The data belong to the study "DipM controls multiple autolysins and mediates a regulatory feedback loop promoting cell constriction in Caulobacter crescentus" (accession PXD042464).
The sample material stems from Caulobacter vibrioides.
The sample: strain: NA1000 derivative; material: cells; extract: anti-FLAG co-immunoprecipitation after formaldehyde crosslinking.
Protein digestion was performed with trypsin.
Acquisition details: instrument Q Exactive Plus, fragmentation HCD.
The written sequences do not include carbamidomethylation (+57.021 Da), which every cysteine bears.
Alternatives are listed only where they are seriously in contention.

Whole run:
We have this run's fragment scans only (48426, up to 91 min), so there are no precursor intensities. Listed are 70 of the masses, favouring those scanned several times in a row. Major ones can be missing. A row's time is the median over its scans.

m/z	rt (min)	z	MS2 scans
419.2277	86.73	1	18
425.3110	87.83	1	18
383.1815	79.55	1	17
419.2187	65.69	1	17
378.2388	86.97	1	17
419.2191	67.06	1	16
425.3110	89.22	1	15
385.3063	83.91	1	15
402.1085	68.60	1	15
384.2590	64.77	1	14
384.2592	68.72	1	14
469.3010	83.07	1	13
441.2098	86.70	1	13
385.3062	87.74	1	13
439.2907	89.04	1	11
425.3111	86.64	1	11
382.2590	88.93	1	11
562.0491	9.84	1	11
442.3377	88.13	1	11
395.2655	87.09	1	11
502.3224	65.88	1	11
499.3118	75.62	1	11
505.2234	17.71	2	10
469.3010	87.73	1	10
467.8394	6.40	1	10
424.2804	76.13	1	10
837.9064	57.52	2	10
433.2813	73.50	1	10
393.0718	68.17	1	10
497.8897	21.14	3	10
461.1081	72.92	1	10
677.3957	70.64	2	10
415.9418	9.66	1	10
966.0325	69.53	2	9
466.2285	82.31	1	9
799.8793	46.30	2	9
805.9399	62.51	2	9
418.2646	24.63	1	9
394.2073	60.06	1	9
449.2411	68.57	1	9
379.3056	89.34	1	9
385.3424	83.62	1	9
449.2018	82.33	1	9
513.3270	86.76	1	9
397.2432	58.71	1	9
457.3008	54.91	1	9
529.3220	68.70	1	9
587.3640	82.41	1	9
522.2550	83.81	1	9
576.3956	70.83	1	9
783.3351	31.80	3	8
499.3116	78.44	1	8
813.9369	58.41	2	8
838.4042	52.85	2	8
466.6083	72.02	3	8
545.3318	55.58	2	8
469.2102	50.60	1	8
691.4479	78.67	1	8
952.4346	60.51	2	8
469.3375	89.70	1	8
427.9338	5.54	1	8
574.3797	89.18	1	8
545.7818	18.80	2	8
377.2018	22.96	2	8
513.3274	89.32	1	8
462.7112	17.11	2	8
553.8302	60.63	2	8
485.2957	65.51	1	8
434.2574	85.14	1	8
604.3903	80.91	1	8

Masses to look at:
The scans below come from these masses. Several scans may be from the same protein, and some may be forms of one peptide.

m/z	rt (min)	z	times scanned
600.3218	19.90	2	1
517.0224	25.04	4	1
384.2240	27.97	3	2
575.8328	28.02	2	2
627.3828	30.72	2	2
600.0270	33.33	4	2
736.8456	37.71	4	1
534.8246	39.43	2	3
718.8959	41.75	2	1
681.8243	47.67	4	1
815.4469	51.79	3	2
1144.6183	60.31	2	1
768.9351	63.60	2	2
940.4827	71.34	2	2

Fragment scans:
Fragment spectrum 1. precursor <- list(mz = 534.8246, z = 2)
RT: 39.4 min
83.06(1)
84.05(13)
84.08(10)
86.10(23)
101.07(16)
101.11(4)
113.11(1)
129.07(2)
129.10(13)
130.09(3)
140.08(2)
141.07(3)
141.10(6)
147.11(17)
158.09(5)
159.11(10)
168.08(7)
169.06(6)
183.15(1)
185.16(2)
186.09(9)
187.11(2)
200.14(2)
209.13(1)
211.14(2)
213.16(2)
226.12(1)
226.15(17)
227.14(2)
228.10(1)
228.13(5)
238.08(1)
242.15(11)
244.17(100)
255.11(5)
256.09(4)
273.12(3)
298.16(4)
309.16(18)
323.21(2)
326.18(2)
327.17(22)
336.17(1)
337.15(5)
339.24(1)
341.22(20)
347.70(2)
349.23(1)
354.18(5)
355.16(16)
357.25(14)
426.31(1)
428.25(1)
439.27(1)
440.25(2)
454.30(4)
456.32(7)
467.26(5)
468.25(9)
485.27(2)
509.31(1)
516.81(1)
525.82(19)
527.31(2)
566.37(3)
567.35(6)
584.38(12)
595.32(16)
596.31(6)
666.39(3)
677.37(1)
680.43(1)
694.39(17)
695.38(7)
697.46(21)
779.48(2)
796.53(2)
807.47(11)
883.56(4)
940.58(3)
Assignment: QGSVLQVLPK
Conf.: 99%
Peak labels: y1 = 147.11 | y2 = 244.17 | y3 = 357.25 | y4 = 456.32 | y5 = 584.38 | y6 = 697.46 | y6^2 = 349.23 | y7 = 796.53 | y8 = 883.56 | y9 = 940.58 | b2 = 186.09 | b3 = 273.12 | b5 = 485.27 | y1-H2O = 129.10 | y1-NH3 = 130.09 | y2-H2O = 226.15 | y2-NH3 = 227.14 | y3-H2O = 339.24 | y5-NH3 = 567.35 | y6-NH3 = 680.43 | b2-H2O = 168.08 | b2-NH3 = 169.06 | b3-H2O = 255.11 | b3-NH3 = 256.09 | b4-H2O = 354.18 | b4-NH3 = 355.16 | b5-H2O = 467.26 | b5-NH3 = 468.25 | b6-H2O = 595.32 | b7-H2O = 694.39 | b8-H2O = 807.47 | a1 = 101.07 | a2 = 158.09 | p-H2O^2 = 525.82 | internal SV-CO = 159.11 | internal LP-CO = 183.15 | internal VL-CO = 185.16 | internal SV = 187.11 | internal QV-CO = 200.14 | internal LP = 211.14 | internal VL = 213.16 | internal QV = 228.13 | internal LQ = 242.15 | internal VLQ = 341.22 | internal SVLQ = 428.25 | internal LQVL = 454.30 | Q-NH3 immonium = 84.05 | K-NH3 immonium = 84.08 | L/I immonium = 86.10 | K immonium = 101.11

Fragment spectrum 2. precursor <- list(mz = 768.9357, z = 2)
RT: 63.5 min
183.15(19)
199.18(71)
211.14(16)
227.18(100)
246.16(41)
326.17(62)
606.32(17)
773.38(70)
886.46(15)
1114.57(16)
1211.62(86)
Assignment: LIVPLDLPTVDDAR
Conf.: 90%
Peak labels: y2 = 246.16 | y7 = 773.38 | y8 = 886.46 | y10 = 1114.57 | y11 = 1211.62 | y11^2 = 606.32 | b2 = 227.18 | a2 = 199.18 | internal PL-CO = 183.15 | internal PL = 211.14 | internal PLD = 326.17

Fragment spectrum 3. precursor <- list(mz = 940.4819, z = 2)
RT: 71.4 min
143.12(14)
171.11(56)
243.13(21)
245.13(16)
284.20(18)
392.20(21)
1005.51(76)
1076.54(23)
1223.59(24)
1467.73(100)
Assignment: AVLEPFFAPTLENEFR
Conf.: 90%
Peak labels: y9 = 1076.54 | y12 = 1467.73 | b2 = 171.11 | b3 = 284.20 | a2 = 143.12 | internal LE = 243.13 | internal PF = 245.13 | internal PFF = 392.20

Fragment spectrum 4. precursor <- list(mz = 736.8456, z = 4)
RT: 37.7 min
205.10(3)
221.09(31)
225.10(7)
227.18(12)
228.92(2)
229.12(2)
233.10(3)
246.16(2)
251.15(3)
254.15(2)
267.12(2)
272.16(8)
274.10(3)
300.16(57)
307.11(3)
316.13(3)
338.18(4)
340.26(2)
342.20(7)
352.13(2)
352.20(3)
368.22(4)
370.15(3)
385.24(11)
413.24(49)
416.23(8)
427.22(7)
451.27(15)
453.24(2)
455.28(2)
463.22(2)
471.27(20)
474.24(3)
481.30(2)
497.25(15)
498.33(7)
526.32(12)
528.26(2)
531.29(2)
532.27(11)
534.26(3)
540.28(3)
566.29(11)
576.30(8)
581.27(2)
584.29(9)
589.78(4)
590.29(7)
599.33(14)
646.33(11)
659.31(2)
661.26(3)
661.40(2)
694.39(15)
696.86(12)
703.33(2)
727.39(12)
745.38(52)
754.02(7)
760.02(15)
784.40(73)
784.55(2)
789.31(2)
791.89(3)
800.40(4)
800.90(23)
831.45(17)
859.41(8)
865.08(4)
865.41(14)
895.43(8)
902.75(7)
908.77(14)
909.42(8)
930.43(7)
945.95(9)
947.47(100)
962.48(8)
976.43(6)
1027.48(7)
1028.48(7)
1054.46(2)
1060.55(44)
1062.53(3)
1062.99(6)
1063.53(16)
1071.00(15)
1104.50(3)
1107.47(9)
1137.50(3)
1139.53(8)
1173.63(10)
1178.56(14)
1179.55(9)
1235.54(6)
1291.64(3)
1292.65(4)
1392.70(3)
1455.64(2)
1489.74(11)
Assignment: GYMTTIHSYTGDQPTLDTMHKDLYR
Conf.: 99%
Peak labels: y2 = 338.18 | y3 = 451.27 | y4 = 566.29 | y5 = 694.39 | y6 = 831.45 | y6^2 = 416.23 | y7 = 962.48 | y8 = 1063.53 | y8^2 = 532.27 | y9 = 1178.56 | y9^2 = 589.78 | y10 = 1291.64 | y10^2 = 646.33 | y11 = 1392.70 | y11^2 = 696.86 | y12 = 1489.74 | y12^2 = 745.38 | y12^3 = 497.25 | y15^2 = 895.43 | y16^2 = 945.95 | y17^2 = 1027.48 | y18^2 = 1071.00 | y19^2 = 1139.53 | y19^3 = 760.02 | y22^3 = 865.08 | y23^3 = 908.77 | b2 = 221.09 | b3 = 352.13 | b9 = 1054.46 | b13 = 1455.64 | y9-NH3^2 = 581.27 | y13-H2O^2 = 800.40 | y13-NH3^2 = 800.90 | b10-H2O = 1137.50 | internal TGD = 274.10 | internal TIH = 352.20 | internal TMH = 370.15 | internal PTLD = 427.22 | internal TTIH = 453.24 | internal PTLDTM = 659.31 | y10+i = 1292.65
Looks chimeric with: ADILLYGQQGPAAR (2+, m/z 736.90): y2 = 246.16 | b3 = 300.16 | b4 = 413.24 | y5 = 471.27 | b5 = 526.32 | y6 = 599.33 | y7 = 727.39 | y8 = 784.40 | y9 = 947.47 | y10 = 1060.55 | y11 = 1173.63

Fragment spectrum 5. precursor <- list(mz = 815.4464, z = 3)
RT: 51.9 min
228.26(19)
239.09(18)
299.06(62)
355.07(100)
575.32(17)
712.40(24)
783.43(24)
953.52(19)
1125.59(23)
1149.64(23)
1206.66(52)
Assignment: RDIEVVAINDLGPVETNAHLLR
Conf.: 90%
Peak labels: y8 = 953.52 | y10 = 1149.64 | y10^2 = 575.32 | y11 = 1206.66 | b6 = 712.40 | b7 = 783.43 | b10 = 1125.59

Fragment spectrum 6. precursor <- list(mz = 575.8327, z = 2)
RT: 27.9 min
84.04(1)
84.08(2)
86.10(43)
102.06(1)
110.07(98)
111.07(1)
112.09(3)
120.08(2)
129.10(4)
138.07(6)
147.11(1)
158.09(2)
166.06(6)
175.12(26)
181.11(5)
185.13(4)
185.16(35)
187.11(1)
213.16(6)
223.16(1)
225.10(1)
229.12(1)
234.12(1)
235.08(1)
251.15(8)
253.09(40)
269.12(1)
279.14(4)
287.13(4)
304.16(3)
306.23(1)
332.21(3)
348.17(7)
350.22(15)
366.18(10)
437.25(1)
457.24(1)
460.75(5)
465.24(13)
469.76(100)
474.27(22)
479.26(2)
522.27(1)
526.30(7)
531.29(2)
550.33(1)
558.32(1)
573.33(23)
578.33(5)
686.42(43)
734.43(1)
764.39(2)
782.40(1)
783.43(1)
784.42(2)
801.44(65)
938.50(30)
Assignment: VIHDLVGIER
Conf.: 99%
Peak labels: y1 = 175.12 | y2 = 304.16 | y4 = 474.27 | y5 = 573.33 | y6 = 686.42 | y7 = 801.44 | y8 = 938.50 | y8^2 = 469.76 | y9^2 = 526.30 | b2 = 213.16 | b3 = 350.22 | b4 = 465.24 | b5 = 578.33 | y1-NH3 = 158.09 | y2-NH3 = 287.13 | y4-NH3 = 457.24 | y7-H2O = 783.43 | y7-NH3 = 784.42 | y8-H2O^2 = 460.75 | b3-H2O = 332.21 | a2 = 185.16 | a4 = 437.25 | a5 = 550.33 | internal IH-CO = 223.16 | internal HD-CO = 225.10 | internal DL = 229.12 | internal IH = 251.15 | internal HD = 253.09 | internal IHD = 366.18 | internal IHDL = 479.26 | E-H2O immonium = 84.04 | L/I immonium = 86.10 | E immonium = 102.06 | H immonium = 110.07 | R-NH3 immonium = 112.09

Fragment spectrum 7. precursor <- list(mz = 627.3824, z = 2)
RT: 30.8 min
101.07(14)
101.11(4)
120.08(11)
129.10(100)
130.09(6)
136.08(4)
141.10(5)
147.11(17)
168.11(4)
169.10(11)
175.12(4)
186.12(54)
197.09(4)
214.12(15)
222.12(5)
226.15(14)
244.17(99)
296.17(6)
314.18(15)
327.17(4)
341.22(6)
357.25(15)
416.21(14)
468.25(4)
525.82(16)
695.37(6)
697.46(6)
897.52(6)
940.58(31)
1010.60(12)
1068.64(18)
Compared with scan 1, the neutral mass is about 185.12 Da heavier. Shared peaks include that scan's y1, y2, y3, y6 and y9.
Assignment: GKQGSVLQVLPK
Conf.: 99%
Peak labels: y1 = 147.11 | y2 = 244.17 | y3 = 357.25 | y6 = 697.46 | y9 = 940.58 | y10 = 1068.64 | b2 = 186.12 | b3 = 314.18 | b9 = 897.52 | b10 = 1010.60 | y1-H2O = 129.10 | y1-NH3 = 130.09 | y2-H2O = 226.15 | y10-H2O^2 = 525.82 | b2-H2O = 168.11 | b2-NH3 = 169.10 | b3-H2O = 296.17 | internal VLQ = 341.22 | Q immonium = 101.07 | K immonium = 101.11

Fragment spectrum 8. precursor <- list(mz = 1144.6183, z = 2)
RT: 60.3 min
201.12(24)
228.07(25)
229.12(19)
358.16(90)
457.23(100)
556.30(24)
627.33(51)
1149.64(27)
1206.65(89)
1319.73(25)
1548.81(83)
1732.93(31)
Relative to scan 5, this peptide measures about 156.10 Da lighter. Shared peaks include scan 5's y10 and y11. Shifted by that mass: scan 5's b6 to 556.30 (b5 here), b7 to 627.33 (b6 here).
Assignment: DIEVVAINDLGPVETNAHLLR
Conf.: 90%
Peak labels: y10 = 1149.64 | y11 = 1206.65 | y12 = 1319.73 | y14 = 1548.81 | y16 = 1732.93 | b2 = 229.12 | b3 = 358.16 | b4 = 457.23 | b5 = 556.30 | b6 = 627.33 | a2 = 201.12

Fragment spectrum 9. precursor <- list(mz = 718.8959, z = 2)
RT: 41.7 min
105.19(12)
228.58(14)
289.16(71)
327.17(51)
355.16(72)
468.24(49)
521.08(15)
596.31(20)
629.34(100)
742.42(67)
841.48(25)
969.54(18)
Assignment: [-17.0265]-QGSVLQVLPKDNR
Conf.: 99%
Peak labels: y2 = 289.16 | y5 = 629.34 | y6 = 742.42 | y7 = 841.48 | y8 = 969.54 | b4 = 355.16 | b5 = 468.24 | b6 = 596.31 | a4 = 327.17

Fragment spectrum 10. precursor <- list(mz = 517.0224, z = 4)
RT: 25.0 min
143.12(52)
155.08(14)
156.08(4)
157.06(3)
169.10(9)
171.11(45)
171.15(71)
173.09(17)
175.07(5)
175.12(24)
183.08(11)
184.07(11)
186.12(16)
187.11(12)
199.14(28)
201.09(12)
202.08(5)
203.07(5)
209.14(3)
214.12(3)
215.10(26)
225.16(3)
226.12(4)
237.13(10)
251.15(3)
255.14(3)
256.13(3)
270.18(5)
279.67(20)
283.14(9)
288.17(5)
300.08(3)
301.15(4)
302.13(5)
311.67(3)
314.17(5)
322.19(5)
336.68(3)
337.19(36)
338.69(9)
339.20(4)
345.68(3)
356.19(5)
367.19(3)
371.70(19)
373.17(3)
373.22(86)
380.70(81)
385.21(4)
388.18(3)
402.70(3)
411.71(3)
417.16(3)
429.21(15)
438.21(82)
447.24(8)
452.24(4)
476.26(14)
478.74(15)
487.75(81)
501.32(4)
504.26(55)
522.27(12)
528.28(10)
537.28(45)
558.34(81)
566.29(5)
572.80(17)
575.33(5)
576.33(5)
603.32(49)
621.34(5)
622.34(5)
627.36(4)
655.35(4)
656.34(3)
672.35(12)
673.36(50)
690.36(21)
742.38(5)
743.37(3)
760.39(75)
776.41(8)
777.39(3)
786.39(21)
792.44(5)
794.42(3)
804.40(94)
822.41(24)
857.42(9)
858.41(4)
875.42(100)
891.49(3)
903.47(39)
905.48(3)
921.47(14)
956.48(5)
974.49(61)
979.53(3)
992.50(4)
Assignment: EAALHVSNVAVVDSN[+0.9840]GKPTR
Conf.: 99%
Peak labels: y1 = 175.12 | y3 = 373.22 | y4 = 501.32 | y5 = 558.34 | y5^2 = 279.67 | y6 = 673.36 | y6^2 = 337.19 | y7 = 760.39 | y7^2 = 380.70 | y8 = 875.42 | y8^2 = 438.21 | y9 = 974.49 | y9^2 = 487.75 | y10^2 = 537.28 | y11^2 = 572.80 | y12^2 = 622.34 | b2 = 201.09 | b4 = 385.21 | b5 = 522.27 | b6 = 621.34 | b8 = 822.41 | b8^2 = 411.71 | b9 = 921.47 | b10 = 992.50 | y3-NH3 = 356.19 | y6-H2O = 655.35 | y6-NH3 = 656.34 | y7-H2O = 742.38 | y7-NH3 = 743.37 | y7-H2O^2 = 371.70 | y8-H2O = 857.42 | y8-NH3 = 858.41 | y8-H2O^2 = 429.21 | y9-H2O = 956.48 | y9-H2O^2 = 478.74 | y10-H2O^2 = 528.28 | b2-H2O = 183.08 | b4-H2O = 367.19 | b5-H2O = 504.26 | b6-H2O = 603.32 | b7-H2O = 690.36 | b7-H2O^2 = 345.68 | b8-H2O = 804.40 | b8-H2O^2 = 402.70 | b9-H2O = 903.47 | b9-H2O^2 = 452.24 | a2 = 173.09 | a8 = 794.42 | internal VA-CO = 143.12 | internal VS-H2O = 169.10 | internal VA = 171.11 | internal VV-CO = 171.15 | internal DS-CO = 175.07 | internal SN-H2O = 184.07 | internal GK = 186.12 | internal VS = 187.11 | internal VV = 199.14 | internal SN = 202.08 | internal DS = 203.07 | internal HV-CO = 209.14 | internal NV = 214.12 | internal VD = 215.10 | internal HV = 237.13 | internal LH = 251.15 | internal VAV = 270.18 | internal VSN-H2O = 283.14 | internal VSN = 301.15 | internal VDS = 302.13 | internal VVD = 314.17 | internal ALH = 322.19 | internal SN[+0.9840]GK = 388.18 | internal VDSN[+0.9840] = 417.16

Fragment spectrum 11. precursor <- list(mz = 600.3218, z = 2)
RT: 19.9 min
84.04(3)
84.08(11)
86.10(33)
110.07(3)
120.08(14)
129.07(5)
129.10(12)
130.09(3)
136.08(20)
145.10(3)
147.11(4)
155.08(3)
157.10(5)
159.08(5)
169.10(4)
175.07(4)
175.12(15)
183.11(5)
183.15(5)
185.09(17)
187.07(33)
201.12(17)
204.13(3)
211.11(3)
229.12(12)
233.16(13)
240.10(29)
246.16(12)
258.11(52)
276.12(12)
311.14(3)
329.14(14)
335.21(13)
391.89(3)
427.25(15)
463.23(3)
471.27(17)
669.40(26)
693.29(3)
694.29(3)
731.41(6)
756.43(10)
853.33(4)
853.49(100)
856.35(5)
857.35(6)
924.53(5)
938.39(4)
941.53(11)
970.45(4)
Assignment: SSTAPSPAQVVR
Conf.: 99%
Peak labels: y1 = 175.12 | y6 = 669.40 | y6^2 = 335.21 | y7 = 756.43 | y8 = 853.49 | y8^2 = 427.25 | y9 = 924.53 | b2 = 175.07 | b3 = 276.12 | b3-H2O = 258.11 | b4-H2O = 329.14 | internal PS-CO = 157.10 | internal AP = 169.10 | internal PS = 185.09 | Q-NH3 immonium = 84.04

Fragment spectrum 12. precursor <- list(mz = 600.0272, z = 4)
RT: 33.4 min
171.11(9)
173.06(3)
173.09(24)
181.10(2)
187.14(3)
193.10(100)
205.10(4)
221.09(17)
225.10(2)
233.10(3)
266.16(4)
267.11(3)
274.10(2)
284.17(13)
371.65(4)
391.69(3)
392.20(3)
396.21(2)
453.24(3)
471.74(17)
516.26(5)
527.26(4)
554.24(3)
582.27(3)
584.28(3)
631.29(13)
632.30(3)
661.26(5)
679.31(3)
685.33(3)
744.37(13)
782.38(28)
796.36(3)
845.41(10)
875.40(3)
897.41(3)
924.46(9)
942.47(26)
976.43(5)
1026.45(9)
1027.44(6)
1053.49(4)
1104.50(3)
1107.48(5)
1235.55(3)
Relative to scan 4, this peptide measures about 547.27 Da lighter. The peaks in common include scan 4's b2. Shifted by that mass: scan 4's y6 to 284.17 (y2 here), y8 to 516.26 (y4 here), y9 to 631.29 (y5 here), y10 to 744.37 (y6 here), y11 to 845.41 (y7 here).
Assignment: GYMTTIHSYTGDQPTLDTMHK
Conf.: 90%
Peak labels: y2 = 284.17 | y4 = 516.26 | y5 = 631.29 | y6 = 744.37 | y7 = 845.41 | y8 = 942.47 | y8^2 = 471.74 | b2 = 221.09 | y2-H2O = 266.16 | y8-H2O = 924.46 | y9-NH3 = 1053.49 | y9-NH3^2 = 527.26 | y10-H2O^2 = 584.28 | b16-NH3^2 = 875.40 | a2 = 193.10 | internal GD = 173.06 | internal MT-CO = 205.10 | internal HS = 225.10 | internal MT = 233.10 | internal TGD = 274.10 | internal TTIH = 453.24

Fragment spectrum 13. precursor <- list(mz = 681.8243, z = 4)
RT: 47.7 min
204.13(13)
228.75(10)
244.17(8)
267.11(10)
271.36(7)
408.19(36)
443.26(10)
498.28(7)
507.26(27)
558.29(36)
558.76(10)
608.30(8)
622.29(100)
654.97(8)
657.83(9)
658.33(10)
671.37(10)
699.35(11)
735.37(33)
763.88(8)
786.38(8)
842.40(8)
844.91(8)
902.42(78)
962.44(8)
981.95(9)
Assignment: YDSVHGRFPGVVTSGEDWIDVGM[+15.9949]GK
Conf.: 90%
Peak labels: y2 = 204.13 | y4 = 408.19 | y5 = 507.26 | y6 = 622.29 | y7 = 735.37 | b8 = 962.44 | b10^2 = 558.76 | b11^2 = 608.30 | b12^2 = 657.83 | b17^2 = 902.42 | y5-CH4SO = 443.26 | y6-CH4SO = 558.29 | y7-CH4SO = 671.37 | b13-H2O^2 = 699.35 | b12^2+i = 658.33

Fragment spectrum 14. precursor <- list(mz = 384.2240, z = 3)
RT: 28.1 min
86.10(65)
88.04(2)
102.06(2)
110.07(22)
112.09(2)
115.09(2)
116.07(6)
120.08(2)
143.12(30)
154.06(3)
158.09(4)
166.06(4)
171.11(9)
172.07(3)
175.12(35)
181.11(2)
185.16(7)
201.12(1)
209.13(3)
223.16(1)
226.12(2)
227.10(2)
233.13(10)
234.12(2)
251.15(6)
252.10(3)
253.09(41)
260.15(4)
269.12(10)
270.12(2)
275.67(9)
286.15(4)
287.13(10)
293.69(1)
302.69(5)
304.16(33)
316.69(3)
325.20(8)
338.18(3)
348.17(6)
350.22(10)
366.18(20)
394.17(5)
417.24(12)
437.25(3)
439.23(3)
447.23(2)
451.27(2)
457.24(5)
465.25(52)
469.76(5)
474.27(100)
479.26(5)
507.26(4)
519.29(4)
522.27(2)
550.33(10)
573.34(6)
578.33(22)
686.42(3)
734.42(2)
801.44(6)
The same neutral mass as scan 6, in a different charge state and at about the same time. Shared peaks include scan 6's b5, y1, y2, y4, y5, y6, y7 and y8^2.
Assignment: VIHDLVGIER
Conf.: 99%
Peak labels: y1 = 175.12 | y2 = 304.16 | y3 = 417.24 | y3^2 = 209.13 | y4 = 474.27 | y5 = 573.34 | y6 = 686.42 | y7 = 801.44 | y8^2 = 469.76 | b3 = 350.22 | b4 = 465.25 | b4^2 = 233.13 | b5 = 578.33 | b7 = 734.42 | y1-NH3 = 158.09 | y2-H2O = 286.15 | y2-NH3 = 287.13 | y4-NH3 = 457.24 | b4-H2O = 447.23 | a2 = 185.16 | a4 = 437.25 | a5 = 550.33 | internal GI-CO = 143.12 | internal GI = 171.11 | internal IH-CO = 223.16 | internal IH = 251.15 | internal HD = 253.09 | internal IHD = 366.18 | internal IHDL = 479.26 | L/I immonium = 86.10 | D immonium = 88.04 | E immonium = 102.06 | H immonium = 110.07 | R-NH3 immonium = 112.09

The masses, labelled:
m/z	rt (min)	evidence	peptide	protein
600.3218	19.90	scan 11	SSTAPSPAQVVR	Limonene-1,2-epoxide hydrolase (A0A0H3CC86)
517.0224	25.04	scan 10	EAALHVSNVAVVDSN[+0.9840]GKPTR	rplX
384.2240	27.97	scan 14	VIHDLVGIER	Glyceraldehyde 3-phosphate dehydrogenase (A0A0H3CEP3)
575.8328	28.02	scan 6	VIHDLVGIER	Glyceraldehyde 3-phosphate dehydrogenase (A0A0H3CEP3)
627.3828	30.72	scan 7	GKQGSVLQVLPK	rplX
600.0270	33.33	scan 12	GYMTTIHSYTGDQPTLDTMHK	Glyceraldehyde 3-phosphate dehydrogenase (A0A0H3CEP3)
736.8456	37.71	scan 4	GYMTTIHSYTGDQPTLDTMHKDLYR	Glyceraldehyde 3-phosphate dehydrogenase (A0A0H3CEP3)
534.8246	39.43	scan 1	QGSVLQVLPK	rplX
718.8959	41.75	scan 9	[-17.0265]-QGSVLQVLPKDNR	rplX
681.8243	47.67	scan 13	YDSVHGRFPGVVTSGEDWIDVGM[+15.9949]GK	Glyceraldehyde 3-phosphate dehydrogenase (A0A0H3CEP3)
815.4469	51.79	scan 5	RDIEVVAINDLGPVETNAHLLR	Glyceraldehyde 3-phosphate dehydrogenase (A0A0H3CEP3)
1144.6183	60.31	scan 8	DIEVVAINDLGPVETNAHLLR	Glyceraldehyde 3-phosphate dehydrogenase (A0A0H3CEP3)
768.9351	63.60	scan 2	LIVPLDLPTVDDAR	pyrF
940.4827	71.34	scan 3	AVLEPFFAPTLENEFR	Limonene-1,2-epoxide hydrolase (A0A0H3CC86)

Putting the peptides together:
- Scans 1, 7, 9 and 10: 4 peptides of Large ribosomal subunit protein uL24 (rplX, B8H4E5). These scans cover residues 20-34 and 62-81 of its 104 residues.
- Scans 3 and 11: 2 peptides of Limonene-1,2-epoxide hydrolase (CCNA_03056, A0A0H3CC86). These scans cover residues 2-13 and 54-69 of its 129 residues.
- Scans 4, 5, 6, 8, 12, 13 and 14: 6 peptides of Glyceraldehyde 3-phosphate dehydrogenase (CCNA_03358, A0A0H3CEP3). These scans cover residues 27-73 and 164-198 of its 335 residues.